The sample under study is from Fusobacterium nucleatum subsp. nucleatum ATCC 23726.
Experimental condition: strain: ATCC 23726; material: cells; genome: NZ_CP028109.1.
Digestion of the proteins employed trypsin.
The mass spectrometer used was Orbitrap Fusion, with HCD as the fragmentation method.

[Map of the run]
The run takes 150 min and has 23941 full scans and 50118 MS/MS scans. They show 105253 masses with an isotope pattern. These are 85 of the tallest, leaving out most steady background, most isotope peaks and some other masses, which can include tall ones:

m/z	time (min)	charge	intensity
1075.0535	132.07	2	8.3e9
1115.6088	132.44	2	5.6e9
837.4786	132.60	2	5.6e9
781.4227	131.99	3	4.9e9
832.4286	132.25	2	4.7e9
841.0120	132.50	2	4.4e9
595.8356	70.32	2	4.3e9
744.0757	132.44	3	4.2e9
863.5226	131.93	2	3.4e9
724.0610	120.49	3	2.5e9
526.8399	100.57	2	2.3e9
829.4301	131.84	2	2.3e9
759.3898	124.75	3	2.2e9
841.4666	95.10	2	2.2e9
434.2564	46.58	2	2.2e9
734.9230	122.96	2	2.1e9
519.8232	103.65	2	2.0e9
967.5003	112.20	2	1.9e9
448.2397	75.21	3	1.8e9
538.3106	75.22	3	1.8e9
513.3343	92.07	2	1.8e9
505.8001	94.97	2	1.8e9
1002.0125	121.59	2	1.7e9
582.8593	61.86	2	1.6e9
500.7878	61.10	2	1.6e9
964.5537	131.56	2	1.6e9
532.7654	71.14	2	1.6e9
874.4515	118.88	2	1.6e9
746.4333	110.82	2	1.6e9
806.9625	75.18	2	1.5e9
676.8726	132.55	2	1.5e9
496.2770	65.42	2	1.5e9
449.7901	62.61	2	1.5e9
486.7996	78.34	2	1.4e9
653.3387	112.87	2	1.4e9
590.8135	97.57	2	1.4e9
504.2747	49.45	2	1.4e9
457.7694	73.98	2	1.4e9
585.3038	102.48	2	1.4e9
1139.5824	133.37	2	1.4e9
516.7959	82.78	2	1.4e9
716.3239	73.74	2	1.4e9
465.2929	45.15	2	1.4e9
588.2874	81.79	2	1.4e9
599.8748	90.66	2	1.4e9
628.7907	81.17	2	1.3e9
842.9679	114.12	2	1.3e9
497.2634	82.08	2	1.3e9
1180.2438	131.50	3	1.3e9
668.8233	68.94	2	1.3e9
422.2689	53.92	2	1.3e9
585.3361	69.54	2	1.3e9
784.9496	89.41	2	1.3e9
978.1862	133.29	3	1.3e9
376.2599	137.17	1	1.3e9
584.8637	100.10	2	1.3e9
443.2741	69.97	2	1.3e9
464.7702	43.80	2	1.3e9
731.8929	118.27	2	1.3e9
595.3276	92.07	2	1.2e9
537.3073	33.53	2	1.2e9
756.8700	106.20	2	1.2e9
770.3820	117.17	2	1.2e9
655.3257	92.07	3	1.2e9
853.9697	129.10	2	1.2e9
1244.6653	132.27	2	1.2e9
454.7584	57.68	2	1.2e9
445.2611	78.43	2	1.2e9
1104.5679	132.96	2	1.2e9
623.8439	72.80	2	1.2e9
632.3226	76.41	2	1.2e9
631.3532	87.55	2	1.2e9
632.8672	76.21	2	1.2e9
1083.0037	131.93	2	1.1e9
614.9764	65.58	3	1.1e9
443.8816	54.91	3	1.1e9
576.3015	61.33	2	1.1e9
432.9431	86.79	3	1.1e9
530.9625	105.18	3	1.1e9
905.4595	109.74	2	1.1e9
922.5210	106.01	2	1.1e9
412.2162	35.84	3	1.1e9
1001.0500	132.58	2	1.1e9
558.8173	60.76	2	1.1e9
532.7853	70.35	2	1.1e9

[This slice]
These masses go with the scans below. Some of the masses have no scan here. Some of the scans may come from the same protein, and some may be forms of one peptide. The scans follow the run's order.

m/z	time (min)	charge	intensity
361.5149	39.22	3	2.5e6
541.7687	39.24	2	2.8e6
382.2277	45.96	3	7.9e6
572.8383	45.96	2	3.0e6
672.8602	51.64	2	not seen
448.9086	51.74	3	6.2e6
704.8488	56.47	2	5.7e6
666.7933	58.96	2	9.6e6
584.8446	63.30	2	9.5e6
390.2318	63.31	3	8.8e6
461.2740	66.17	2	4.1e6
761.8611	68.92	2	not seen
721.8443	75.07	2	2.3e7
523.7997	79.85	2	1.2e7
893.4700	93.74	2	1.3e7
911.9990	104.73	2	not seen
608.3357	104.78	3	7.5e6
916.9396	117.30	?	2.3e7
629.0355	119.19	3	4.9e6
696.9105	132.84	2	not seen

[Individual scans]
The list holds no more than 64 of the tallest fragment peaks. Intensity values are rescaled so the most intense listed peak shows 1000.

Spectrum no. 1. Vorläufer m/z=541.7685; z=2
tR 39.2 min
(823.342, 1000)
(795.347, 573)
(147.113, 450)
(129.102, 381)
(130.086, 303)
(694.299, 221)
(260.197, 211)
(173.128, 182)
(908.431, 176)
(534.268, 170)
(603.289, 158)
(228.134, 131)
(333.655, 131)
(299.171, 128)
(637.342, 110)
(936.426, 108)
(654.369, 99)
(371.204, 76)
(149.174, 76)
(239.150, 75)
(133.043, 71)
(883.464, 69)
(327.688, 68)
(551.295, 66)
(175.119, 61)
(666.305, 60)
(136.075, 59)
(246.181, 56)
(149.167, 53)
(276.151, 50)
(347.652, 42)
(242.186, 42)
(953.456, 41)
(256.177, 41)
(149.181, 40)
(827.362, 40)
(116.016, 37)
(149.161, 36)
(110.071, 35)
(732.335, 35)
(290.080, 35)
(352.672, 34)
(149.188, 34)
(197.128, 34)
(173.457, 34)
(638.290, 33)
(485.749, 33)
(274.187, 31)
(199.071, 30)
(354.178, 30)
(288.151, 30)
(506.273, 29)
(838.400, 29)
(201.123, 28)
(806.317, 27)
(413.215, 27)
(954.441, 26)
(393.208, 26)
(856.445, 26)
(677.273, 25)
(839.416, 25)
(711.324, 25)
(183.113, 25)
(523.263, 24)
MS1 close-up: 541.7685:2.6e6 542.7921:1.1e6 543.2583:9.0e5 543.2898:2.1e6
Proposed peptide: VRDYC[Carbamidomethyl]EIK
Assignment confidence: 99%
Source protein: Holliday junction branch migration complex subunit RuvB (ruvB, Q8RE97)
Fragment assignments:
(823.342, 1000) b6
(795.347, 573) a6
(147.113, 450) y1
(129.102, 381) y1-H2O
(130.086, 303) y1-NH3
(694.299, 221) b5
(260.197, 211) y2
(173.128, 182) ?
(908.431, 176) a7
(534.268, 170) b4
(603.289, 158) ?
(228.134, 131) ?
(333.655, 131) ?
(299.171, 128) ?
(637.342, 110) ?
(936.426, 108) b7
(654.369, 99) ?
(371.204, 76) b3
(149.174, 76) ?
(239.150, 75) b2-NH3
(133.043, 71) imm C(cam)
(883.464, 69) ?
(327.688, 68) ?
(551.295, 66) ?
(175.119, 61) ?
(666.305, 60) a5
(136.075, 59) imm Y
(246.181, 56) ?
(149.167, 53) ?
(276.151, 50) ?
(347.652, 42) b5^2+
(242.186, 42) y2-H2O
(953.456, 41) ?
(256.177, 41) b2
(149.181, 40) ?
(827.362, 40) y6
(116.016, 37) ?
(149.161, 36) ?
(110.071, 35) ?
(732.335, 35) ?
(290.080, 35) int C[Carbamidomethyl]E
(352.672, 34) ?
(149.188, 34) ?
(197.128, 34) ?
(173.457, 34) ?
(638.290, 33) ?
(485.749, 33) ?
(274.187, 31) ?
(199.071, 30) ?
(354.178, 30) b3-NH3
(288.151, 30) ?
(506.273, 29) a4
(838.400, 29) ?
(201.123, 28) ?
(806.317, 27) b6-NH3
(413.215, 27) ?
(954.441, 26) ?
(393.208, 26) ?
(856.445, 26) ?
(677.273, 25) b5-NH3
(839.416, 25) ?
(711.324, 25) ?
(183.113, 25) ?
(523.263, 24) ?

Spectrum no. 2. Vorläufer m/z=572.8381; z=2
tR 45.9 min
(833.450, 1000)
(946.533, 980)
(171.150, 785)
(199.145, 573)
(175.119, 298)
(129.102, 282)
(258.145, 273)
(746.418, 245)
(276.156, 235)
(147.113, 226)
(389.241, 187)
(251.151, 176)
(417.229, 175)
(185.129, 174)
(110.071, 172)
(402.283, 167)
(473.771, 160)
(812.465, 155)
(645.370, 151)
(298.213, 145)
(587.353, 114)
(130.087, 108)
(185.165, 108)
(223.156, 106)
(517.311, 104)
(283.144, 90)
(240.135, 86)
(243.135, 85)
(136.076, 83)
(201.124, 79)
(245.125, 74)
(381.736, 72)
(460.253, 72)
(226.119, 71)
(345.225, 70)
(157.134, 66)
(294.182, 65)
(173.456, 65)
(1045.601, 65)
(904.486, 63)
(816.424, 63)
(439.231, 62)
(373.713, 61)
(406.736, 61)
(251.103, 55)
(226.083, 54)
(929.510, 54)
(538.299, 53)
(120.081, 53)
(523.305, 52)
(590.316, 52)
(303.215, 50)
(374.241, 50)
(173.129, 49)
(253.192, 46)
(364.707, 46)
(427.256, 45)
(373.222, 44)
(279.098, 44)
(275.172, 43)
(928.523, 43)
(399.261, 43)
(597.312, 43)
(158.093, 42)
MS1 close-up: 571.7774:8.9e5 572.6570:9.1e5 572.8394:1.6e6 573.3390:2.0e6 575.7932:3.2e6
Proposed peptide: VVISTQDVKR
Assignment confidence: 99%
Source protein: Uncharacterized protein (HMPREF0397_1599, D5REG4)
Fragment assignments:
(833.450, 1000) y7
(946.533, 980) y8
(171.150, 785) a2
(199.145, 573) b2
(175.119, 298) y1
(129.102, 282) ?
(258.145, 273) ?
(746.418, 245) y6
(276.156, 235) ?
(147.113, 226) ?
(389.241, 187) ?
(251.151, 176) ?
(417.229, 175) y7^2+
(185.129, 174) ?
(110.071, 172) ?
(402.283, 167) y3
(473.771, 160) y8^2+
(812.465, 155) ?
(645.370, 151) y5
(298.213, 145) ?
(587.353, 114) ?
(130.087, 108) ?
(185.165, 108) ?
(223.156, 106) ?
(517.311, 104) y4
(283.144, 90) ?
(240.135, 86) ?
(243.135, 85) ?
(136.076, 83) ?
(201.124, 79) int IS
(245.125, 74) ?
(381.736, 72) ?
(460.253, 72) ?
(226.119, 71) ?
(345.225, 70) ?
(157.134, 66) ?
(294.182, 65) ?
(173.456, 65) ?
(1045.601, 65) y9
(904.486, 63) ?
(816.424, 63) y7-NH3
(439.231, 62) ?
(373.713, 61) y6^2+
(406.736, 61) ?
(251.103, 55) ?
(226.083, 54) ?
(929.510, 54) y8-NH3
(538.299, 53) ?
(120.081, 53) ?
(523.305, 52) y9^2+
(590.316, 52) ?
(303.215, 50) y2
(374.241, 50) ?
(173.129, 49) int IS-CO
(253.192, 46) ?
(364.707, 46) y6-H2O^2+
(427.256, 45) ?
(373.222, 44) ?
(279.098, 44) ?
(275.172, 43) ?
(928.523, 43) y8-H2O
(399.261, 43) b4
(597.312, 43) ?
(158.093, 42) y1-NH3

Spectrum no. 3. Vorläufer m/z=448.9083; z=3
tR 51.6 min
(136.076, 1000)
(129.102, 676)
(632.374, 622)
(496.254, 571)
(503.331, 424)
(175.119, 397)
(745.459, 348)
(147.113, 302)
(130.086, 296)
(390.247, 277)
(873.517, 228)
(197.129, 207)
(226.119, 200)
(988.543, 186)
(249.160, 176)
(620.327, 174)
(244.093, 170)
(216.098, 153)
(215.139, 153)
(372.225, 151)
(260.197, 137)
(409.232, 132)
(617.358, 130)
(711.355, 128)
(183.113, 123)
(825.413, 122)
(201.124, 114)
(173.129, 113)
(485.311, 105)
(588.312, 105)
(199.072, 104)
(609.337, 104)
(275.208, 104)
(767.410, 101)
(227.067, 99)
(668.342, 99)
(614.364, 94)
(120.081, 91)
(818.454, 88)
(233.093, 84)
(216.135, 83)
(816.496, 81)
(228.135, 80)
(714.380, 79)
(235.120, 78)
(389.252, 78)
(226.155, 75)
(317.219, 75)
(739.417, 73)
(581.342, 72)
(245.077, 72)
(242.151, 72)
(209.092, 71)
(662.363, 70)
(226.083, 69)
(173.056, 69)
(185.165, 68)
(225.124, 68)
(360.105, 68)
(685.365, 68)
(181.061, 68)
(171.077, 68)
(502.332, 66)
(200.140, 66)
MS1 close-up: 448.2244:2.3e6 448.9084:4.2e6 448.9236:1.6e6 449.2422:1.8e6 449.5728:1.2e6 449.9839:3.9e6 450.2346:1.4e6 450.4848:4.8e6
Proposed peptide: INEDGAIEISKR
Assignment confidence: 99%
Source protein: Holliday junction branch migration complex subunit RuvB (ruvB, Q8RE97)
Fragment assignments:
(136.076, 1000) ?
(129.102, 676) ?
(632.374, 622) y5
(496.254, 571) ?
(503.331, 424) y4
(175.119, 397) y1
(745.459, 348) y6
(147.113, 302) ?
(130.086, 296) ?
(390.247, 277) y3
(873.517, 228) y8
(197.129, 207) ?
(226.119, 200) ?
(988.543, 186) y9
(249.160, 176) ?
(620.327, 174) ?
(244.093, 170) int DGA
(216.098, 153) ?
(215.139, 153) ?
(372.225, 151) ?
(260.197, 137) ?
(409.232, 132) ?
(617.358, 130) ?
(711.355, 128) ?
(183.113, 123) ?
(825.413, 122) ?
(201.124, 114) ?
(173.129, 113) ?
(485.311, 105) ?
(588.312, 105) ?
(199.072, 104) ?
(609.337, 104) ?
(275.208, 104) ?
(767.410, 101) ?
(227.067, 99) ?
(668.342, 99) ?
(614.364, 94) y5-H2O
(120.081, 91) ?
(818.454, 88) ?
(233.093, 84) ?
(216.135, 83) ?
(816.496, 81) y7
(228.135, 80) b2
(714.380, 79) ?
(235.120, 78) ?
(389.252, 78) ?
(226.155, 75) ?
(317.219, 75) ?
(739.417, 73) ?
(581.342, 72) ?
(245.077, 72) ?
(242.151, 72) int GAI
(209.092, 71) ?
(662.363, 70) ?
(226.083, 69) ?
(173.056, 69) ?
(185.165, 68) ?
(225.124, 68) ?
(360.105, 68) ?
(685.365, 68) ?
(181.061, 68) ?
(171.077, 68) ?
(502.332, 66) ?
(200.140, 66) a2

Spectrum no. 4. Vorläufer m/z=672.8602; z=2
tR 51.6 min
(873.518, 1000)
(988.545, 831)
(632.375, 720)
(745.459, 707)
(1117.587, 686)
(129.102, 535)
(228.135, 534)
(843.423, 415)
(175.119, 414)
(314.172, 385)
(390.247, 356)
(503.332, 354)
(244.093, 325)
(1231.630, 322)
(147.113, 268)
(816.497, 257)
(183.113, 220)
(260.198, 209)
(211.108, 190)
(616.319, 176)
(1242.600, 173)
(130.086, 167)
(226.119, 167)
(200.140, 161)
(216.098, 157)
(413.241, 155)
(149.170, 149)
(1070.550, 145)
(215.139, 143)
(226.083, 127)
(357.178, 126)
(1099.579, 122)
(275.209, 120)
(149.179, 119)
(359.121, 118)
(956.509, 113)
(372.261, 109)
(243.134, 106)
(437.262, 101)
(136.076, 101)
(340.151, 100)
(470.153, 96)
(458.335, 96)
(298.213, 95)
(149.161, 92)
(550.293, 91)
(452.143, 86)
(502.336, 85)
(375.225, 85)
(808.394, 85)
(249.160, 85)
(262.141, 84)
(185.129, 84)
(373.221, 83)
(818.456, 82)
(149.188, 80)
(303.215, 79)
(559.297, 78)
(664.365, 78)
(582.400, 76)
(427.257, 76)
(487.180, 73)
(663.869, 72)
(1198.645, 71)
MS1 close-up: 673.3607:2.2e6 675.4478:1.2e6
The same neutral mass as scan 3, at another charge and at about the same time. Shared peaks include scan 3's y1, y3, y4, y5, y6, y7, y8 and y9.
Proposed peptide: INEDGAIEISKR
Assignment confidence: 99%
Source protein: Holliday junction branch migration complex subunit RuvB (ruvB, Q8RE97)
Fragment assignments:
(873.518, 1000) y8
(988.545, 831) y9
(632.375, 720) y5
(745.459, 707) y6
(1117.587, 686) y10
(129.102, 535) ?
(228.135, 534) b2
(843.423, 415) ?
(175.119, 414) y1
(314.172, 385) int AIE
(390.247, 356) y3
(503.332, 354) y4
(244.093, 325) int NE
(1231.630, 322) y11
(147.113, 268) ?
(816.497, 257) y7
(183.113, 220) ?
(260.198, 209) ?
(211.108, 190) b2-NH3
(616.319, 176) y11^2+
(1242.600, 173) ?
(130.086, 167) ?
(226.119, 167) ?
(200.140, 161) a2
(216.098, 157) int NE-CO
(413.241, 155) ?
(149.170, 149) ?
(1070.550, 145) ?
(215.139, 143) ?
(226.083, 127) int NE-H2O
(357.178, 126) b3
(1099.579, 122) y10-H2O
(275.209, 120) ?
(149.179, 119) ?
(359.121, 118) int NED
(956.509, 113) ?
(372.261, 109) ?
(243.134, 106) ?
(437.262, 101) y8^2+
(136.076, 101) ?
(340.151, 100) b3-NH3
(470.153, 96) ?
(458.335, 96) ?
(298.213, 95) ?
(149.161, 92) ?
(550.293, 91) y10-H2O^2+
(452.143, 86) ?
(502.336, 85) ?
(375.225, 85) ?
(808.394, 85) ?
(249.160, 85) ?
(262.141, 84) ?
(185.129, 84) int AI
(373.221, 83) y3-NH3
(818.456, 82) ?
(149.188, 80) ?
(303.215, 79) y2
(559.297, 78) y10^2+
(664.365, 78) ?
(582.400, 76) ?
(427.257, 76) int AIEI
(487.180, 73) ?
(663.869, 72) ?
(1198.645, 71) ?
Probable co-eluting peptide: ELDRLTDLNKK/2 at m/z 672.88, with y1 147.113, b2 243.134, y2 275.209, y4 502.336, b7 843.423, b8 956.509, b9 1070.550, b10 1198.645

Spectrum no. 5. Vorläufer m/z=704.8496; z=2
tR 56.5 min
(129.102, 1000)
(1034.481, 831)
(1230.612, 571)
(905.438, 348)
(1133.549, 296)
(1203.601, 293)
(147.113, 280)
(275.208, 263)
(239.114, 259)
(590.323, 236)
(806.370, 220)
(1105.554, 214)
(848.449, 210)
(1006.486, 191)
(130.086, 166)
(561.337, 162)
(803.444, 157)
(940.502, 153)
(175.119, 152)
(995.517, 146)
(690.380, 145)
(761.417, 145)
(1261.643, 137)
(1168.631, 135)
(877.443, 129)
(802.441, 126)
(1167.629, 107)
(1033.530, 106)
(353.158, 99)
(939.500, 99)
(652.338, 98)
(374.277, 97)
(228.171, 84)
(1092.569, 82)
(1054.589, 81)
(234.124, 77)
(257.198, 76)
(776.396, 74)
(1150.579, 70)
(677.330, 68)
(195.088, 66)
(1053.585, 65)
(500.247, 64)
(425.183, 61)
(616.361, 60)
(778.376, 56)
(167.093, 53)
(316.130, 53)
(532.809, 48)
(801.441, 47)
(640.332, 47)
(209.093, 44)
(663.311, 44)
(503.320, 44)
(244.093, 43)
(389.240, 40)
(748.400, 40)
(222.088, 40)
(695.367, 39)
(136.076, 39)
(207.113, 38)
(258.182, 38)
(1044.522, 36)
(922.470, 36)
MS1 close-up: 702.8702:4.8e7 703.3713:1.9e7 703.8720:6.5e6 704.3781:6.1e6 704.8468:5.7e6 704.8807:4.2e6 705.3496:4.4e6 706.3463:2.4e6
Proposed peptide: EEKEFLQ[Deamidated]DLEK
Assignment confidence: 98%
Source protein: Diguanylate phosphodiesterase (HMPREF0397_1836, D5RF50)
Fragment assignments:
(129.102, 1000) y1-H2O
(1034.481, 831) ?
(1230.612, 571) ?
(905.438, 348) b7
(1133.549, 296) b9
(1203.601, 293) ?
(147.113, 280) y1
(275.208, 263) ?
(239.114, 259) ?
(590.323, 236) ?
(806.370, 220) ?
(1105.554, 214) a9
(848.449, 210) ?
(1006.486, 191) ?
(130.086, 166) y1-NH3
(561.337, 162) ?
(803.444, 157) ?
(940.502, 153) ?
(175.119, 152) ?
(995.517, 146) ?
(690.380, 145) ?
(761.417, 145) ?
(1261.643, 137) y10-H2O
(1168.631, 135) ?
(877.443, 129) a7
(802.441, 126) ?
(1167.629, 107) ?
(1033.530, 106) ?
(353.158, 99) ?
(939.500, 99) ?
(652.338, 98) ?
(374.277, 97) ?
(228.171, 84) ?
(1092.569, 82) ?
(1054.589, 81) ?
(234.124, 77) ?
(257.198, 76) ?
(776.396, 74) b6
(1150.579, 70) y9
(677.330, 68) ?
(195.088, 66) ?
(1053.585, 65) ?
(500.247, 64) ?
(425.183, 61) ?
(616.361, 60) ?
(778.376, 56) ?
(167.093, 53) ?
(316.130, 53) ?
(532.809, 48) ?
(801.441, 47) ?
(640.332, 47) y10^2+
(209.093, 44) ?
(663.311, 44) b5
(503.320, 44) ?
(244.093, 43) ?
(389.240, 40) y3
(748.400, 40) a6
(222.088, 40) ?
(695.367, 39) ?
(136.076, 39) ?
(207.113, 38) ?
(258.182, 38) ?
(1044.522, 36) ?
(922.470, 36) ?

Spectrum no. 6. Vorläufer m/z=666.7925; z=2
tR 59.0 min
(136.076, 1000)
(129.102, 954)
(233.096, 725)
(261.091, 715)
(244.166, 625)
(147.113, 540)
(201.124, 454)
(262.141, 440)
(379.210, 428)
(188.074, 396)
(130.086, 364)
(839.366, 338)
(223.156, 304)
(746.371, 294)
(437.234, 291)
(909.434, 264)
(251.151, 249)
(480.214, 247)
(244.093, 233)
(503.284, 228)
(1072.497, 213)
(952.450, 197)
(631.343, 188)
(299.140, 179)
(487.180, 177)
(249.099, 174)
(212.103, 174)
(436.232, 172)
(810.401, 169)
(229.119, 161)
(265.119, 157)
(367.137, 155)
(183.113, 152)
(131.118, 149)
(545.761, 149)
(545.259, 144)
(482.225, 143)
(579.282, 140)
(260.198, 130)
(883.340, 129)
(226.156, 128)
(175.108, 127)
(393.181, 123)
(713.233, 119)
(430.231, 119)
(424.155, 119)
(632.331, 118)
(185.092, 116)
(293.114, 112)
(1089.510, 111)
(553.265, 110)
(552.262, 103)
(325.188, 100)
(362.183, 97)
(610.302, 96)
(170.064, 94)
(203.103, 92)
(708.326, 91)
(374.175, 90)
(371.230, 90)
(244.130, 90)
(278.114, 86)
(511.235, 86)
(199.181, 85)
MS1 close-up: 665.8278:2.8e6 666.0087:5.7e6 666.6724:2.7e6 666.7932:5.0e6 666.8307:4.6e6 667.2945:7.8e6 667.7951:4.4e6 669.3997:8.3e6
Proposed peptide: MEYYNENEIK
Assignment confidence: 99%
Source protein: Holliday junction branch migration complex subunit RuvB (ruvB, Q8RE97)
Fragment assignments:
(136.076, 1000) imm Y
(129.102, 954) y1-H2O
(233.096, 725) a2
(261.091, 715) b2
(244.166, 625) ?
(147.113, 540) y1
(201.124, 454) ?
(262.141, 440) ?
(379.210, 428) ?
(188.074, 396) ?
(130.086, 364) y1-NH3
(839.366, 338) ?
(223.156, 304) ?
(746.371, 294) y6
(437.234, 291) ?
(909.434, 264) y7
(251.151, 249) ?
(480.214, 247) ?
(244.093, 233) ?
(503.284, 228) y4
(1072.497, 213) y8
(952.450, 197) ?
(631.343, 188) ?
(299.140, 179) ?
(487.180, 177) int NENE
(249.099, 174) ?
(212.103, 174) ?
(436.232, 172) ?
(810.401, 169) ?
(229.119, 161) ?
(265.119, 157) ?
(367.137, 155) ?
(183.113, 152) ?
(131.118, 149) ?
(545.761, 149) ?
(545.259, 144) ?
(482.225, 143) ?
(579.282, 140) ?
(260.198, 130) y2
(883.340, 129) ?
(226.156, 128) ?
(175.108, 127) ?
(393.181, 123) ?
(713.233, 119) ?
(430.231, 119) ?
(424.155, 119) b3
(632.331, 118) y5
(185.092, 116) ?
(293.114, 112) ?
(1089.510, 111) ?
(553.265, 110) ?
(552.262, 103) ?
(325.188, 100) ?
(362.183, 97) ?
(610.302, 96) ?
(170.064, 94) ?
(203.103, 92) ?
(708.326, 91) ?
(374.175, 90) ?
(371.230, 90) y3-H2O
(244.130, 90) ?
(278.114, 86) ?
(511.235, 86) ?
(199.181, 85) ?
Probable co-eluting peptide: IQHIMEVSMDK/2 at m/z 665.83, with y2 262.141, b3 379.210, y3 393.181, y4 480.214, y5 579.282, y6 708.326, y7 839.366, y8 952.450, y9 1089.510

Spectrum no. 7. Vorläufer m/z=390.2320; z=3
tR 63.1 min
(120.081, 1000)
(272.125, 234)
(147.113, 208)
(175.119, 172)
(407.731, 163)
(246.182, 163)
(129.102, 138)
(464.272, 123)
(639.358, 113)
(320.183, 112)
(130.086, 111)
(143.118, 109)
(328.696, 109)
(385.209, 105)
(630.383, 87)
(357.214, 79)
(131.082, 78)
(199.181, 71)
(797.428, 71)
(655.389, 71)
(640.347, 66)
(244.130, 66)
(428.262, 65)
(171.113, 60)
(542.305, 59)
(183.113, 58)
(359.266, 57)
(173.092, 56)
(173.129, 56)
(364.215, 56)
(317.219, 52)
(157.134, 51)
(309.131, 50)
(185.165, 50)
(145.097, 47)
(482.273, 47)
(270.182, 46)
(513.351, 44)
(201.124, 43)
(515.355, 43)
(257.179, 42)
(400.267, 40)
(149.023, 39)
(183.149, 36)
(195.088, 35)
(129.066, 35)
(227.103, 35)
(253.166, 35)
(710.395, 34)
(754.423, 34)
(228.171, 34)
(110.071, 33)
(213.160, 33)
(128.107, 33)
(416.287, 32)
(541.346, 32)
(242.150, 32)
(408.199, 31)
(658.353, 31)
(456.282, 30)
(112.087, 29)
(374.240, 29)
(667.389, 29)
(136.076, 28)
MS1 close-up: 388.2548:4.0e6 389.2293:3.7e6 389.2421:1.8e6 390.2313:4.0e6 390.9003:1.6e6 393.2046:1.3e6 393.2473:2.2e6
Proposed peptide: AGLLSAPLRDR
Assignment confidence: 99%
Source protein: Holliday junction branch migration complex subunit RuvB (ruvB, Q8RE97)
Fragment assignments:
(120.081, 1000) ?
(272.125, 234) ?
(147.113, 208) ?
(175.119, 172) y1
(407.731, 163) y7^2+
(246.182, 163) ?
(129.102, 138) ?
(464.272, 123) y8^2+
(639.358, 113) y5-NH3
(320.183, 112) y5-NH3^2+
(130.086, 111) ?
(143.118, 109) ?
(328.696, 109) y5^2+
(385.209, 105) ?
(630.383, 87) ?
(357.214, 79) ?
(131.082, 78) ?
(199.181, 71) ?
(797.428, 71) y7-NH3
(655.389, 71) ?
(640.347, 66) ?
(244.130, 66) ?
(428.262, 65) ?
(171.113, 60) ?
(542.305, 59) y4-NH3
(183.113, 58) ?
(359.266, 57) ?
(173.092, 56) ?
(173.129, 56) ?
(364.215, 56) y6^2+
(317.219, 52) ?
(157.134, 51) ?
(309.131, 50) ?
(185.165, 50) ?
(145.097, 47) ?
(482.273, 47) int PLRD
(270.182, 46) ?
(513.351, 44) ?
(201.124, 43) ?
(515.355, 43) ?
(257.179, 42) ?
(400.267, 40) ?
(149.023, 39) ?
(183.149, 36) ?
(195.088, 35) ?
(129.066, 35) b2
(227.103, 35) ?
(253.166, 35) ?
(710.395, 34) y6-NH3
(754.423, 34) ?
(228.171, 34) ?
(110.071, 33) ?
(213.160, 33) ?
(128.107, 33) ?
(416.287, 32) ?
(541.346, 32) ?
(242.150, 32) b3
(408.199, 31) ?
(658.353, 31) ?
(456.282, 30) ?
(112.087, 29) imm R-NH3
(374.240, 29) ?
(667.389, 29) ?
(136.076, 28) ?

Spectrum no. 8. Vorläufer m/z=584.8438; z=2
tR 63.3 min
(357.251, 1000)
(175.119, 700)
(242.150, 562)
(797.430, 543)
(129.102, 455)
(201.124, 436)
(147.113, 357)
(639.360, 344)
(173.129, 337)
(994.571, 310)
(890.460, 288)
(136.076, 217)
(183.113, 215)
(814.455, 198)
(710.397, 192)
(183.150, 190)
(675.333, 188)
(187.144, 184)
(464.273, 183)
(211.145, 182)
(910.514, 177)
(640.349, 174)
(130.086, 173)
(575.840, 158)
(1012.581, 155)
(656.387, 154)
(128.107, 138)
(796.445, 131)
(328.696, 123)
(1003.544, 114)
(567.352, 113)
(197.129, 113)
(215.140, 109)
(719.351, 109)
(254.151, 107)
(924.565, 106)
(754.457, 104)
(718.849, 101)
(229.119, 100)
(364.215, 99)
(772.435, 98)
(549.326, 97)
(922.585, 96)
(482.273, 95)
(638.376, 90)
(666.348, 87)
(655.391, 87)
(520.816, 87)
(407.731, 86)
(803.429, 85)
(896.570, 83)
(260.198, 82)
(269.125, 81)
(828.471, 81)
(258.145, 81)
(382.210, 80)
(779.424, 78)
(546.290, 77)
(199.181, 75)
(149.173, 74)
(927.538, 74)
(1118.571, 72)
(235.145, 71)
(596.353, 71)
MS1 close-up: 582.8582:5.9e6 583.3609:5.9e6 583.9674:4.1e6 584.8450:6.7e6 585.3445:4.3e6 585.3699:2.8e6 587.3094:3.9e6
The same neutral mass as scan 7, at another charge and at about the same time. Recurring here: that scan's b3, y1, y5^2+, y6^2+, y7^2+ and y8^2+.
Proposed peptide: AGLLSAPLRDR
Assignment confidence: 99%
Source protein: Holliday junction branch migration complex subunit RuvB (ruvB, Q8RE97)
Fragment assignments:
(357.251, 1000) ?
(175.119, 700) y1
(242.150, 562) b3
(797.430, 543) y7-NH3
(129.102, 455) ?
(201.124, 436) ?
(147.113, 357) ?
(639.360, 344) y5-NH3
(173.129, 337) ?
(994.571, 310) b10
(890.460, 288) ?
(136.076, 217) ?
(183.113, 215) ?
(814.455, 198) y7
(710.397, 192) y6-NH3
(183.150, 190) ?
(675.333, 188) ?
(187.144, 184) ?
(464.273, 183) y8^2+
(211.145, 182) ?
(910.514, 177) y8-NH3
(640.349, 174) ?
(130.086, 173) ?
(575.840, 158) precursor-H2O^2+
(1012.581, 155) ?
(656.387, 154) y5
(128.107, 138) ?
(796.445, 131) y7-H2O
(328.696, 123) y5^2+
(1003.544, 114) ?
(567.352, 113) ?
(197.129, 113) ?
(215.140, 109) ?
(719.351, 109) ?
(254.151, 107) ?
(924.565, 106) ?
(754.457, 104) ?
(718.849, 101) ?
(229.119, 100) ?
(364.215, 99) y6^2+
(772.435, 98) ?
(549.326, 97) y10^2+
(922.585, 96) ?
(482.273, 95) int PLRD
(638.376, 90) y5-H2O
(666.348, 87) ?
(655.391, 87) ?
(520.816, 87) y9^2+
(407.731, 86) y7^2+
(803.429, 85) ?
(896.570, 83) ?
(260.198, 82) ?
(269.125, 81) ?
(828.471, 81) ?
(258.145, 81) ?
(382.210, 80) ?
(779.424, 78) ?
(546.290, 77) ?
(199.181, 75) ?
(149.173, 74) ?
(927.538, 74) y8
(1118.571, 72) ?
(235.145, 71) ?
(596.353, 71) ?

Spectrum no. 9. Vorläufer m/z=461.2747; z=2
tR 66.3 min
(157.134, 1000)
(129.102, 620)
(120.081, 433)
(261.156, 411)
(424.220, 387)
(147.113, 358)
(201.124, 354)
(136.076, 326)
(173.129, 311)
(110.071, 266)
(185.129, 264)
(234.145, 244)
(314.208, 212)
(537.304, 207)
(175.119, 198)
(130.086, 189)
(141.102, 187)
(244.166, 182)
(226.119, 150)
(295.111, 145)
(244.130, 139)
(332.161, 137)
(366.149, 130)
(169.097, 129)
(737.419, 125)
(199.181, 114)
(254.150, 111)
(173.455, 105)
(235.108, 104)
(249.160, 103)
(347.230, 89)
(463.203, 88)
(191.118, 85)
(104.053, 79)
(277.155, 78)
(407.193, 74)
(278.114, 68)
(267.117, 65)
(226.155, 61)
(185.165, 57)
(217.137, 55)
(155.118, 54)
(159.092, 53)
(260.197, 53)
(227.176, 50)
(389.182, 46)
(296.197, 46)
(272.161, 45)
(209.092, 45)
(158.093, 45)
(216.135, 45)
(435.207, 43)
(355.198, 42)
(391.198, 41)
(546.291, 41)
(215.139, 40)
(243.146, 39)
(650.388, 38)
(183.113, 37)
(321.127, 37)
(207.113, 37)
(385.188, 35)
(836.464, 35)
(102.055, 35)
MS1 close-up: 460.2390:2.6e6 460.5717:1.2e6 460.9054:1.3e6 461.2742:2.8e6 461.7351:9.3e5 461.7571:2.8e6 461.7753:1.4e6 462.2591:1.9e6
Proposed peptide: ALSIIYNK
Assignment confidence: 90%
Alternative assignments: ALSLIYNK (10%)
I/L variants: identical fragment masses.
Source protein: Diguanylate phosphodiesterase (HMPREF0397_1836, D5RF50)
Fragment assignments, assuming the first:
(157.134, 1000) a2
(129.102, 620) y1-H2O
(120.081, 433) ?
(261.156, 411) y2
(424.220, 387) y3
(147.113, 358) y1
(201.124, 354) int LS
(136.076, 326) imm Y
(173.129, 311) int LS-CO
(110.071, 266) ?
(185.129, 264) b2
(234.145, 244) ?
(314.208, 212) int LSI
(537.304, 207) y4
(175.119, 198) ?
(130.086, 189) y1-NH3
(141.102, 187) ?
(244.166, 182) a3
(226.119, 150) ?
(295.111, 145) ?
(244.130, 139) y2-NH3
(332.161, 137) ?
(366.149, 130) ?
(169.097, 129) ?
(737.419, 125) y6
(199.181, 114) int II-CO
(254.150, 111) b3-H2O
(173.455, 105) ?
(235.108, 104) ?
(249.160, 103) int IY-CO
(347.230, 89) ?
(463.203, 88) ?
(191.118, 85) ?
(104.053, 79) ?
(277.155, 78) int IY
(407.193, 74) y3-NH3
(278.114, 68) int YN
(267.117, 65) ?
(226.155, 61) ?
(185.165, 57) ?
(217.137, 55) ?
(155.118, 54) ?
(159.092, 53) ?
(260.197, 53) ?
(227.176, 50) int II
(389.182, 46) ?
(296.197, 46) int LSI-H2O
(272.161, 45) b3
(209.092, 45) ?
(158.093, 45) ?
(216.135, 45) ?
(435.207, 43) ?
(355.198, 42) ?
(391.198, 41) int IYN
(546.291, 41) ?
(215.139, 40) ?
(243.146, 39) y2-H2O
(650.388, 38) y5
(183.113, 37) int LS-H2O
(321.127, 37) ?
(207.113, 37) ?
(385.188, 35) ?
(836.464, 35) ?
(102.055, 35) ?

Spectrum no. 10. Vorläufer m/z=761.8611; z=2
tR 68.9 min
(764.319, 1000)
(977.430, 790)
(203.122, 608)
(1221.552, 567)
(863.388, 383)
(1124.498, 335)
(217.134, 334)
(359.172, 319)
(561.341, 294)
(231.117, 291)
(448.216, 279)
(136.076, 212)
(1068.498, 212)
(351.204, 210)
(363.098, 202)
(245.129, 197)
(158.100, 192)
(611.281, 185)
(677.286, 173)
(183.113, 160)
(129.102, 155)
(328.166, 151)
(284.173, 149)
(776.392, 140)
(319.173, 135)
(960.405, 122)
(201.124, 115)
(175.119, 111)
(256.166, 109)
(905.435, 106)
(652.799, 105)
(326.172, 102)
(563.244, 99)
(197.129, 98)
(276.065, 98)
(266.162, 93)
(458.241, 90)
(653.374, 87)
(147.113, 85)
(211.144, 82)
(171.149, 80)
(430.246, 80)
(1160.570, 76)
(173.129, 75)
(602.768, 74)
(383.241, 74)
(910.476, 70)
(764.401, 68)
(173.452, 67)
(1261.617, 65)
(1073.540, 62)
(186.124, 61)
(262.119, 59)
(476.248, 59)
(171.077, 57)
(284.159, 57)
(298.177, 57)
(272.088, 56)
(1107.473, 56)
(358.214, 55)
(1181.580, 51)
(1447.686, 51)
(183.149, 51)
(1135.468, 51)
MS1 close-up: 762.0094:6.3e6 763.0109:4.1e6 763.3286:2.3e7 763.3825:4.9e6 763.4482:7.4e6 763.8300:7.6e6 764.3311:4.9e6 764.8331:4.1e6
Proposed peptide: ISTPFNVSNDESGR
Assignment confidence: 99%
Source protein: Uncharacterized protein (HMPREF0397_1599, D5REG4)
Fragment assignments:
(764.319, 1000) y7
(977.430, 790) y9
(203.122, 608) ?
(1221.552, 567) y11
(863.388, 383) y8
(1124.498, 335) y10
(217.134, 334) int PF-CO
(359.172, 319) int PFN
(561.341, 294) ?
(231.117, 291) ?
(448.216, 279) y4
(136.076, 212) ?
(1068.498, 212) ?
(351.204, 210) ?
(363.098, 202) ?
(245.129, 197) int PF
(158.100, 192) ?
(611.281, 185) y11^2+
(677.286, 173) y6
(183.113, 160) b2-H2O
(129.102, 155) ?
(328.166, 151) ?
(284.173, 149) ?
(776.392, 140) ?
(319.173, 135) y3
(960.405, 122) y9-NH3
(201.124, 115) b2
(175.119, 111) y1
(256.166, 109) ?
(905.435, 106) ?
(652.799, 105) y12-H2O^2+
(326.172, 102) ?
(563.244, 99) y5
(197.129, 98) ?
(276.065, 98) ?
(266.162, 93) ?
(458.241, 90) int PFNV
(653.374, 87) ?
(147.113, 85) ?
(211.144, 82) ?
(171.149, 80) ?
(430.246, 80) ?
(1160.570, 76) ?
(173.129, 75) a2
(602.768, 74) y11-NH3^2+
(383.241, 74) ?
(910.476, 70) ?
(764.401, 68) ?
(173.452, 67) ?
(1261.617, 65) ?
(1073.540, 62) ?
(186.124, 61) ?
(262.119, 59) int FN
(476.248, 59) ?
(171.077, 57) ?
(284.159, 57) b3-H2O
(298.177, 57) ?
(272.088, 56) ?
(1107.473, 56) y10-NH3
(358.214, 55) ?
(1181.580, 51) ?
(1447.686, 51) ?
(183.149, 51) ?
(1135.468, 51) ?

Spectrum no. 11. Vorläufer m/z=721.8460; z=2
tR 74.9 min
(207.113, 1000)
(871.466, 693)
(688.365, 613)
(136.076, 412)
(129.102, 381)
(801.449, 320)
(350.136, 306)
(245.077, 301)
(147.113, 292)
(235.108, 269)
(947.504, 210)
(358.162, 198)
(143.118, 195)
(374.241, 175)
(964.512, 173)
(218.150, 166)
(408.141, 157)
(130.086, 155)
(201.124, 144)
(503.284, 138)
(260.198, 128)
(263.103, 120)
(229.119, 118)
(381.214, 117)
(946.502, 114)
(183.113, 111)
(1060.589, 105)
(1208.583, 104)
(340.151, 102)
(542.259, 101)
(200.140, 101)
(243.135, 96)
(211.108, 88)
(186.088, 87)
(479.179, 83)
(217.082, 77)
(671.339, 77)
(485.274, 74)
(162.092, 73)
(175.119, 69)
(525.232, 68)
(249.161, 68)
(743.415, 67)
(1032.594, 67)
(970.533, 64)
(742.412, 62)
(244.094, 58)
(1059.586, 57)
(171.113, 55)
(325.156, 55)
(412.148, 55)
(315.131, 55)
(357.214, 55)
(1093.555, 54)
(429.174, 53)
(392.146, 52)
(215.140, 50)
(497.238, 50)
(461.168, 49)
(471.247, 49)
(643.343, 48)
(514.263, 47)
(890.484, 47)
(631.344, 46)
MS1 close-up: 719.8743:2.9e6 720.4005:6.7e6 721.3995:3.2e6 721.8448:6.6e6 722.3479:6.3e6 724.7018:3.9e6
Proposed peptide: SFDEYIGQENLK
Assignment confidence: 99%
Source protein: Holliday junction branch migration complex subunit RuvB (ruvB, Q8RE97)
Fragment assignments:
(207.113, 1000) a2
(871.466, 693) ?
(688.365, 613) y6
(136.076, 412) imm Y
(129.102, 381) y1-H2O
(801.449, 320) y7
(350.136, 306) b3
(245.077, 301) int DE
(147.113, 292) y1
(235.108, 269) b2
(947.504, 210) ?
(358.162, 198) ?
(143.118, 195) int IG-CO
(374.241, 175) y3
(964.512, 173) y8
(218.150, 166) ?
(408.141, 157) int DEY
(130.086, 155) y1-NH3
(201.124, 144) ?
(503.284, 138) y4
(260.198, 128) y2
(263.103, 120) int FD
(229.119, 118) ?
(381.214, 117) ?
(946.502, 114) y8-H2O
(183.113, 111) ?
(1060.589, 105) ?
(1208.583, 104) y10
(340.151, 102) ?
(542.259, 101) ?
(200.140, 101) ?
(243.135, 96) ?
(211.108, 88) ?
(186.088, 87) int GQ
(479.179, 83) b4
(217.082, 77) int DE-CO
(671.339, 77) y6-NH3
(485.274, 74) y4-H2O
(162.092, 73) ?
(175.119, 69) ?
(525.232, 68) ?
(249.161, 68) ?
(743.415, 67) ?
(1032.594, 67) ?
(970.533, 64) ?
(742.412, 62) ?
(244.094, 58) int EN
(1059.586, 57) ?
(171.113, 55) int IG
(325.156, 55) ?
(412.148, 55) ?
(315.131, 55) int GQE
(357.214, 55) y3-NH3
(1093.555, 54) y9
(429.174, 53) int GQEN
(392.146, 52) int FDE
(215.140, 50) ?
(497.238, 50) ?
(461.168, 49) b4-H2O
(471.247, 49) ?
(643.343, 48) ?
(514.263, 47) ?
(890.484, 47) ?
(631.344, 46) y5

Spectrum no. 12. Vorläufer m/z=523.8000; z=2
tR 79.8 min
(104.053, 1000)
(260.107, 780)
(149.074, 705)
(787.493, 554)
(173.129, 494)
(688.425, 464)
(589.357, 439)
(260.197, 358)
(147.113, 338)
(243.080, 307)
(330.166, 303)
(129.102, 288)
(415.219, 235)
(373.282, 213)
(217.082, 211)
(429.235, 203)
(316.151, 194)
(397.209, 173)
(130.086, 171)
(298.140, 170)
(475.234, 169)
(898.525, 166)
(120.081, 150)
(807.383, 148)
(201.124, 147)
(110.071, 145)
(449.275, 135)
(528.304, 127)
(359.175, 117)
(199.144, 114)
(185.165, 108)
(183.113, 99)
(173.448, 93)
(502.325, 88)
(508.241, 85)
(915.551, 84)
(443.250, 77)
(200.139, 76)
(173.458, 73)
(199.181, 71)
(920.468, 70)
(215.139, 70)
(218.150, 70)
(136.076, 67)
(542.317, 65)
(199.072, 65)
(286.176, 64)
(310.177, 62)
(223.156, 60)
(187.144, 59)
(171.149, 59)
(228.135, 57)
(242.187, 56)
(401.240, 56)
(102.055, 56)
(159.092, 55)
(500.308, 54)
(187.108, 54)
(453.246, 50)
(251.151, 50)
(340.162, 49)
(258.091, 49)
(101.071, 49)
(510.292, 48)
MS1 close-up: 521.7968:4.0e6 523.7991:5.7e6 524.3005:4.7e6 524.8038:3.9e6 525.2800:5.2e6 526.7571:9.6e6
Proposed peptide: MQVVSEILK
Assignment confidence: 99%
Source protein: Uncharacterized protein (HMPREF0397_1602, D5REG7)
Fragment assignments:
(104.053, 1000) imm M
(260.107, 780) b2
(149.074, 705) ?
(787.493, 554) y7
(173.129, 494) ?
(688.425, 464) y6
(589.357, 439) y5
(260.197, 358) y2
(147.113, 338) y1
(243.080, 307) b2-NH3
(330.166, 303) int SEI
(129.102, 288) y1-H2O
(415.219, 235) int VVSE
(373.282, 213) y3
(217.082, 211) int SE
(429.235, 203) int VSEI
(316.151, 194) int VSE
(397.209, 173) ?
(130.086, 171) y1-NH3
(298.140, 170) int VSE-H2O
(475.234, 169) ?
(898.525, 166) y8-NH3
(120.081, 150) ?
(807.383, 148) ?
(201.124, 147) ?
(110.071, 145) ?
(449.275, 135) y8-H2O^2+
(528.304, 127) ?
(359.175, 117) b3
(199.144, 114) int VV
(185.165, 108) ?
(183.113, 99) ?
(173.448, 93) ?
(502.325, 88) y4
(508.241, 85) ?
(915.551, 84) y8
(443.250, 77) int SEIL
(200.139, 76) int QV-CO
(173.458, 73) ?
(199.181, 71) ?
(920.468, 70) ?
(215.139, 70) ?
(218.150, 70) ?
(136.076, 67) ?
(542.317, 65) ?
(199.072, 65) int SE-H2O
(286.176, 64) y5-H2O^2+
(310.177, 62) ?
(223.156, 60) ?
(187.144, 59) ?
(171.149, 59) int VV-CO
(228.135, 57) int QV
(242.187, 56) y2-H2O
(401.240, 56) ?
(102.055, 56) imm E
(159.092, 55) ?
(500.308, 54) ?
(187.108, 54) int VS
(453.246, 50) ?
(251.151, 50) ?
(340.162, 49) ?
(258.091, 49) ?
(101.071, 49) imm Q
(510.292, 48) ?

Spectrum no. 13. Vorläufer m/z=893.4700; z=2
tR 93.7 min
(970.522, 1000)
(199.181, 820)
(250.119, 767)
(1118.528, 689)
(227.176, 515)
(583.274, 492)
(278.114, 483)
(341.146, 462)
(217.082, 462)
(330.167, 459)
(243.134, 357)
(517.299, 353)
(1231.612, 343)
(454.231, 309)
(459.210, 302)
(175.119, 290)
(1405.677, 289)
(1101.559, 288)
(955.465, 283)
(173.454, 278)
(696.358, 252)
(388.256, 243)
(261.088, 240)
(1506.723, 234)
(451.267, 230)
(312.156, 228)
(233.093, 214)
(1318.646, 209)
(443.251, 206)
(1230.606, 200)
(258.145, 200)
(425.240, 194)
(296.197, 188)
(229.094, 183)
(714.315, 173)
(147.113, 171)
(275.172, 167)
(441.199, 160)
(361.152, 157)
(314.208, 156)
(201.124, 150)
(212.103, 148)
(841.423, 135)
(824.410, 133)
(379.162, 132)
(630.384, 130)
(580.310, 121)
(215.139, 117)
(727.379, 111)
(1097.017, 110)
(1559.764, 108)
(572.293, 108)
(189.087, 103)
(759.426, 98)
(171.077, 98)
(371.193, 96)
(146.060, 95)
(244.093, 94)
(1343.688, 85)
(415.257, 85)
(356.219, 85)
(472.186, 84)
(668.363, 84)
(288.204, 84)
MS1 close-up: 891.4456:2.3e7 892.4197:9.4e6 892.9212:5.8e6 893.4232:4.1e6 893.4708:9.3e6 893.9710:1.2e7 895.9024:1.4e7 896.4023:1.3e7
Proposed peptide: IISELEMPNEIEIQK
Assignment confidence: 99%
Source protein: Holliday junction branch migration complex subunit RuvB (ruvB, Q8RE97)
Fragment assignments:
(970.522, 1000) y8
(199.181, 820) a2
(250.119, 767) ?
(1118.528, 689) ?
(227.176, 515) b2
(583.274, 492) int PNEIE
(278.114, 483) ?
(341.146, 462) int PNE
(217.082, 462) ?
(330.167, 459) int ISE
(243.134, 357) ?
(517.299, 353) y4
(1231.612, 343) ?
(454.231, 309) int PNEI
(459.210, 302) int SELE
(175.119, 290) ?
(1405.677, 289) ?
(1101.559, 288) y9
(955.465, 283) ?
(173.454, 278) ?
(696.358, 252) int PNEIEI
(388.256, 243) y3
(261.088, 240) ?
(1506.723, 234) ?
(451.267, 230) ?
(312.156, 228) int ISE-H2O
(233.093, 214) ?
(1318.646, 209) ?
(443.251, 206) b4
(1230.606, 200) y10
(258.145, 200) y2-NH3
(425.240, 194) b4-H2O
(296.197, 188) b3-H2O
(229.094, 183) ?
(714.315, 173) ?
(147.113, 171) y1
(275.172, 167) y2
(441.199, 160) ?
(361.152, 157) ?
(314.208, 156) b3
(201.124, 150) ?
(212.103, 148) ?
(841.423, 135) ?
(824.410, 133) ?
(379.162, 132) ?
(630.384, 130) y5
(580.310, 121) ?
(215.139, 117) ?
(727.379, 111) ?
(1097.017, 110) ?
(1559.764, 108) y13
(572.293, 108) ?
(189.087, 103) ?
(759.426, 98) y6
(171.077, 98) ?
(371.193, 96) int EIQ
(146.060, 95) ?
(244.093, 94) ?
(1343.688, 85) y11
(415.257, 85) a4
(356.219, 85) int IEI
(472.186, 84) int EMPN
(668.363, 84) ?
(288.204, 84) ?
Probable co-eluting peptide: NYTSSIYNNFEYIR/2 at m/z 892.42, with y1 175.119, b2 278.114, y2 288.204, b3 379.162, y3 451.267, y4 580.310, y5 727.379, y6 841.423, y7 955.465, y8 1118.528, y9 1231.612, y10 1318.646, y11 1405.677, y12 1506.723

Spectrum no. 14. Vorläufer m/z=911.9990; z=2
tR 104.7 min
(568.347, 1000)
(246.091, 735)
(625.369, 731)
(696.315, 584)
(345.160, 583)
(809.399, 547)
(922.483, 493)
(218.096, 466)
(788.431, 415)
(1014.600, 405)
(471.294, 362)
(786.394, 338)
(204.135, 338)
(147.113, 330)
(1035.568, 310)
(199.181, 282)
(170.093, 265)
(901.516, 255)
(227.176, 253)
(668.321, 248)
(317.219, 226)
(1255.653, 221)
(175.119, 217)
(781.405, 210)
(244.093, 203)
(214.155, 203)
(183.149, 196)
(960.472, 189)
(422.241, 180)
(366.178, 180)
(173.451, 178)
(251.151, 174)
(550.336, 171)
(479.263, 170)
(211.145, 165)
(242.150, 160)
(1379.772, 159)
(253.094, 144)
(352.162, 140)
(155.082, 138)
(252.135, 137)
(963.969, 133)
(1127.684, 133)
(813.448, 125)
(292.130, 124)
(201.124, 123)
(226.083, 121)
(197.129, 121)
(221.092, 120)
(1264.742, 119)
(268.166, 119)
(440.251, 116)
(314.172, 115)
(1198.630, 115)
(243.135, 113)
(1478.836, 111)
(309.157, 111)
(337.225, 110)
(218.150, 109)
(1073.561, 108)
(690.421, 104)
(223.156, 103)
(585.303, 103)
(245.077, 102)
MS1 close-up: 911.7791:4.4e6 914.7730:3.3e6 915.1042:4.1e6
Proposed peptide: NMVVDHILLYGPPGLGK
Assignment confidence: 99%
Source protein: Holliday junction branch migration complex subunit RuvB (ruvB, Q8RE97)
Fragment assignments:
(568.347, 1000) y6
(246.091, 735) b2
(625.369, 731) y7
(696.315, 584) b6
(345.160, 583) b3
(809.399, 547) b7
(922.483, 493) b8
(218.096, 466) a2
(788.431, 415) y8
(1014.600, 405) y10
(471.294, 362) y5
(786.394, 338) ?
(204.135, 338) y2
(147.113, 330) y1
(1035.568, 310) b9
(199.181, 282) int IL-CO
(170.093, 265) ?
(901.516, 255) y9
(227.176, 253) int IL
(668.321, 248) a6
(317.219, 226) y3
(1255.653, 221) b11
(175.119, 217) ?
(781.405, 210) a7
(244.093, 203) ?
(214.155, 203) ?
(183.149, 196) ?
(960.472, 189) ?
(422.241, 180) int PPGLG
(366.178, 180) int DHI
(173.451, 178) ?
(251.151, 174) int HI
(550.336, 171) ?
(479.263, 170) int DHIL
(211.145, 165) ?
(242.150, 160) ?
(1379.772, 159) y13
(253.094, 144) int DH
(352.162, 140) int VDH
(155.082, 138) int GP
(252.135, 137) int GPP
(963.969, 133) ?
(1127.684, 133) y11
(813.448, 125) ?
(292.130, 124) ?
(201.124, 123) ?
(226.083, 121) ?
(197.129, 121) ?
(221.092, 120) int YG
(1264.742, 119) y12
(268.166, 119) int PGL
(440.251, 116) ?
(314.172, 115) int VVD
(1198.630, 115) b10
(243.135, 113) ?
(1478.836, 111) y14
(309.157, 111) int GPPG
(337.225, 110) ?
(218.150, 109) ?
(1073.561, 108) ?
(690.421, 104) ?
(223.156, 103) int HI-CO
(585.303, 103) ?
(245.077, 102) ?

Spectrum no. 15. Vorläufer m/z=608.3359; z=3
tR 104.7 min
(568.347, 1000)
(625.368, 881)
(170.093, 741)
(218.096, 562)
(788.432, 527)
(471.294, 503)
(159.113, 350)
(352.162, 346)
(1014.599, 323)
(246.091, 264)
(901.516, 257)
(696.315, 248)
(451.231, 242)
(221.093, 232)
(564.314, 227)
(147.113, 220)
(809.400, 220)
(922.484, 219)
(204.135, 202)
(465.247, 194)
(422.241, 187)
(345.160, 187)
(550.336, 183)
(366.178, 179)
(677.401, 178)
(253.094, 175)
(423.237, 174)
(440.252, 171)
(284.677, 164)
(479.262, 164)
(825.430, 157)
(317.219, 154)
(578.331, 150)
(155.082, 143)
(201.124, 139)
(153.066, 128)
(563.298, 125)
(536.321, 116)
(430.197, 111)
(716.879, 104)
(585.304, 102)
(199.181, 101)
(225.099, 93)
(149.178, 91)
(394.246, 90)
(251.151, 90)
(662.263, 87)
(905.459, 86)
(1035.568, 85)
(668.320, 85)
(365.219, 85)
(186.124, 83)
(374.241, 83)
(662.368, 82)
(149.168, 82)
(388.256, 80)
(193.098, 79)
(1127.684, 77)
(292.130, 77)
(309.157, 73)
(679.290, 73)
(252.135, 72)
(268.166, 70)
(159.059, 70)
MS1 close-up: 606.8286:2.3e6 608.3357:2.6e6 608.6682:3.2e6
Same neutral mass as scan 14, at another charge and at about the same time. The peaks in common include that scan's y3, y5, y6, y7, y8, y9, y10 and y11.
Proposed peptide: NMVVDHILLYGPPGLGK
Assignment confidence: 99%
Source protein: Holliday junction branch migration complex subunit RuvB (ruvB, Q8RE97)
Fragment assignments:
(568.347, 1000) y6
(625.368, 881) y7
(170.093, 741) ?
(218.096, 562) a2
(788.432, 527) y8
(471.294, 503) y5
(159.113, 350) y3^2+
(352.162, 346) int VDH
(1014.599, 323) y10
(246.091, 264) b2
(901.516, 257) y9
(696.315, 248) b6
(451.231, 242) int VVDH
(221.093, 232) int YG
(564.314, 227) ?
(147.113, 220) y1
(809.400, 220) b7
(922.484, 219) b8
(204.135, 202) y2
(465.247, 194) int VDHI
(422.241, 187) int PPGLG
(345.160, 187) b3
(550.336, 183) ?
(366.178, 179) int DHI
(677.401, 178) ?
(253.094, 175) int DH
(423.237, 174) ?
(440.252, 171) ?
(284.677, 164) y6^2+
(479.262, 164) int DHIL
(825.430, 157) ?
(317.219, 154) y3
(578.331, 150) ?
(155.082, 143) int GP
(201.124, 139) ?
(153.066, 128) ?
(563.298, 125) ?
(536.321, 116) ?
(430.197, 111) ?
(716.879, 104) ?
(585.304, 102) ?
(199.181, 101) ?
(225.099, 93) int DH-CO
(149.178, 91) ?
(394.246, 90) ?
(251.151, 90) int HI
(662.263, 87) ?
(905.459, 86) b8-NH3
(1035.568, 85) b9
(668.320, 85) a6
(365.219, 85) int PPGL
(186.124, 83) y2-H2O
(374.241, 83) y4
(662.368, 82) ?
(149.168, 82) ?
(388.256, 80) ?
(193.098, 79) int YG-CO
(1127.684, 77) y11
(292.130, 77) ?
(309.157, 73) int GPPG
(679.290, 73) b6-NH3
(252.135, 72) int GPP
(268.166, 70) int PGL
(159.059, 70) ?

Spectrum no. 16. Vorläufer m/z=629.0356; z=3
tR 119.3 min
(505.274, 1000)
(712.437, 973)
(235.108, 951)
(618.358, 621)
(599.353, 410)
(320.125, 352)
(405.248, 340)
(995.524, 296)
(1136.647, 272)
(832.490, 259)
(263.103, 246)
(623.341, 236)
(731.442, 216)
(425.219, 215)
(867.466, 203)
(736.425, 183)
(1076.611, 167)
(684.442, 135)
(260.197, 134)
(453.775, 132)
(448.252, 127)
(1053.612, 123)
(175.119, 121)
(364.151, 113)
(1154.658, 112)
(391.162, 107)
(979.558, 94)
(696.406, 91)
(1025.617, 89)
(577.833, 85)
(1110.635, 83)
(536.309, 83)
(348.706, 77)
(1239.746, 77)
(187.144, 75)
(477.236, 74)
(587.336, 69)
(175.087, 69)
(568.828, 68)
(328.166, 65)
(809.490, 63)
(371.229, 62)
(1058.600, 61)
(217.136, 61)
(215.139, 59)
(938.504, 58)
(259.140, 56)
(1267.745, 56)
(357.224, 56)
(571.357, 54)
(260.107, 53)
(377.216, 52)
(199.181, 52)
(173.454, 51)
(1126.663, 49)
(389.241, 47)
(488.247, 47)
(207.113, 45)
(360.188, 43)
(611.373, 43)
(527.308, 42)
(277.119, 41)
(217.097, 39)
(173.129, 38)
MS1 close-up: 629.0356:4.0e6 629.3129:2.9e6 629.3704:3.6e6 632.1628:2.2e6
Proposed peptide: SIRIELPPFTLIGATTR
Assignment confidence: 99%
Source protein: Holliday junction branch migration complex subunit RuvB (ruvB, Q8RE97)
Fragment assignments:
(505.274, 1000) y5
(712.437, 973) b6
(235.108, 951) ?
(618.358, 621) y6
(599.353, 410) b5
(320.125, 352) ?
(405.248, 340) b7^2+
(995.524, 296) ?
(1136.647, 272) b10-H2O
(832.490, 259) y8
(263.103, 246) ?
(623.341, 236) ?
(731.442, 216) y7
(425.219, 215) ?
(867.466, 203) ?
(736.425, 183) ?
(1076.611, 167) y10
(684.442, 135) a6
(260.197, 134) ?
(453.775, 132) b8^2+
(448.252, 127) y4
(1053.612, 123) b9
(175.119, 121) y1
(364.151, 113) ?
(1154.658, 112) b10
(391.162, 107) ?
(979.558, 94) y9
(696.406, 91) ?
(1025.617, 89) a9
(577.833, 85) b10^2+
(1110.635, 83) ?
(536.309, 83) ?
(348.706, 77) ?
(1239.746, 77) a11
(187.144, 75) int TL-CO
(477.236, 74) ?
(587.336, 69) y11^2+
(175.087, 69) ?
(568.828, 68) b10-H2O^2+
(328.166, 65) ?
(809.490, 63) b7
(371.229, 62) ?
(1058.600, 61) y10-H2O
(217.136, 61) ?
(215.139, 59) int TL
(938.504, 58) ?
(259.140, 56) y2-NH3
(1267.745, 56) b11
(357.224, 56) b3
(571.357, 54) a5
(260.107, 53) ?
(377.216, 52) y3
(199.181, 52) ?
(173.454, 51) ?
(1126.663, 49) a10
(389.241, 47) ?
(488.247, 47) y5-NH3
(207.113, 45) ?
(360.188, 43) y3-NH3
(611.373, 43) ?
(527.308, 42) b9^2+
(277.119, 41) ?
(217.097, 39) ?
(173.129, 38) a2
Probable co-eluting peptide: DFGAMISFELK/2 at m/z 629.31, with y2 260.197, b2 263.103, b3 320.125, y3 389.241, b4 391.162, y4 536.309, y5 623.341, y6 736.425, y7 867.466, y8 938.504, y9 995.524

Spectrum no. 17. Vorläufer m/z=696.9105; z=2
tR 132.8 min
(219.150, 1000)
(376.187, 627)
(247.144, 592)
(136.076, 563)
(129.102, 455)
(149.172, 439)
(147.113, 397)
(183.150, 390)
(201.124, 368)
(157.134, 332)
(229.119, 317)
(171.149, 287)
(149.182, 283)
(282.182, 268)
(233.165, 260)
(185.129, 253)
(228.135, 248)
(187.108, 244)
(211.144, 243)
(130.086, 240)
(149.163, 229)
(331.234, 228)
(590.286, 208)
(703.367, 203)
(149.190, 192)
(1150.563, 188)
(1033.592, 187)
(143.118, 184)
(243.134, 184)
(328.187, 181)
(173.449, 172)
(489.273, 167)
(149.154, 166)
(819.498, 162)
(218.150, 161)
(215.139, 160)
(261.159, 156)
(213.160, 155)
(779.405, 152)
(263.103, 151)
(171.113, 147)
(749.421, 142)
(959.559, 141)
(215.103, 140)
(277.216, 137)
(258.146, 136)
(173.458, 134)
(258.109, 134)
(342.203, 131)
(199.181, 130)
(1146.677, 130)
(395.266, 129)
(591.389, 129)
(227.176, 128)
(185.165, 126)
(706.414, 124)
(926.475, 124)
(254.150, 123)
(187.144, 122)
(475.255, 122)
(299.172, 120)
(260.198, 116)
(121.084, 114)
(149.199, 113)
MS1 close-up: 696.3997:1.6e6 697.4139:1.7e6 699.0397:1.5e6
Proposed peptide: VFLDVLDFIIAK
Assignment confidence: 99%
Source protein: Uncharacterized protein (HMPREF0397_1599, D5REG4)
Fragment assignments:
(219.150, 1000) a2
(376.187, 627) int FLD
(247.144, 592) b2
(136.076, 563) ?
(129.102, 455) y1-H2O
(149.172, 439) ?
(147.113, 397) y1
(183.150, 390) ?
(201.124, 368) y2-NH3
(157.134, 332) ?
(229.119, 317) ?
(171.149, 287) ?
(149.182, 283) ?
(282.182, 268) ?
(233.165, 260) ?
(185.129, 253) ?
(228.135, 248) ?
(187.108, 244) ?
(211.144, 243) ?
(130.086, 240) y1-NH3
(149.163, 229) ?
(331.234, 228) y3
(590.286, 208) ?
(703.367, 203) ?
(149.190, 192) ?
(1150.563, 188) ?
(1033.592, 187) y9
(143.118, 184) ?
(243.134, 184) ?
(328.187, 181) int LDV
(173.449, 172) ?
(489.273, 167) int LDFI
(149.154, 166) ?
(819.498, 162) y7
(218.150, 161) y2
(215.139, 160) ?
(261.159, 156) ?
(213.160, 155) ?
(779.405, 152) ?
(263.103, 151) ?
(171.113, 147) ?
(749.421, 142) ?
(959.559, 141) ?
(215.103, 140) ?
(277.216, 137) ?
(258.146, 136) ?
(173.458, 134) ?
(258.109, 134) ?
(342.203, 131) ?
(199.181, 130) ?
(1146.677, 130) y10
(395.266, 129) ?
(591.389, 129) y5
(227.176, 128) ?
(185.165, 126) ?
(706.414, 124) y6
(926.475, 124) ?
(254.150, 123) ?
(187.144, 122) ?
(475.255, 122) b4
(299.172, 120) ?
(260.198, 116) ?
(121.084, 114) ?
(149.199, 113) ?

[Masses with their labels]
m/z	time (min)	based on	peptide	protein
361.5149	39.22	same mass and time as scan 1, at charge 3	VRDYC[Carbamidomethyl]EIK	ruvB
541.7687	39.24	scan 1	VRDYC[Carbamidomethyl]EIK	ruvB
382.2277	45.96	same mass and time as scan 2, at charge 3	VVISTQDVKR	Uncharacterized protein (D5REG4)
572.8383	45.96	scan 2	VVISTQDVKR	Uncharacterized protein (D5REG4)
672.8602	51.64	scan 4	INEDGAIEISKR	ruvB
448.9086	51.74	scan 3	INEDGAIEISKR	ruvB
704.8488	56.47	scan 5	EEKEFLQ[Deamidated]DLEK	Diguanylate phosphodiesterase (D5RF50)
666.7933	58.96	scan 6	MEYYNENEIK	ruvB
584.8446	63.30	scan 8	AGLLSAPLRDR	ruvB
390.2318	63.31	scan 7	AGLLSAPLRDR	ruvB
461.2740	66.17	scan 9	ALSIIYNK	Diguanylate phosphodiesterase (D5RF50)
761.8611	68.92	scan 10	ISTPFNVSNDESGR	Uncharacterized protein (D5REG4)
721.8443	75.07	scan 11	SFDEYIGQENLK	ruvB
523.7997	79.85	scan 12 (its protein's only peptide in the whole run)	MQVVSEILK	Uncharacterized protein (D5REG7) (rests on one peptide)
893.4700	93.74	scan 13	IISELEMPNEIEIQK	ruvB
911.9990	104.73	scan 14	NMVVDHILLYGPPGLGK	ruvB
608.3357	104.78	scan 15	NMVVDHILLYGPPGLGK	ruvB
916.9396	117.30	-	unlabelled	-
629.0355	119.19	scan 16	SIRIELPPFTLIGATTR	ruvB
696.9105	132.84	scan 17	VFLDVLDFIIAK	Uncharacterized protein (D5REG4)

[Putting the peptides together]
- Scans 1, 3, 4, 6, 7, 8, 11, 13, 14, 15 and 16: 8 peptides of Holliday junction branch migration complex subunit RuvB (ruvB, Q8RE97). These scans cover residues 4-18, 24-35, 49-65, 144-171, 178-187, 201-212 and 227-234 of its 332 residues.
- Scans 2, 10 and 17: 3 peptides of Uncharacterized protein (HMPREF0397_1599, D5REG4). These scans cover residues 117-130, 146-155 and 189-200 of its 265 residues.
- Scans 5 and 9: 2 peptides of Diguanylate phosphodiesterase (HMPREF0397_1836, D5RF50). These scans cover residues 227-237 and 313-320 of its 360 residues.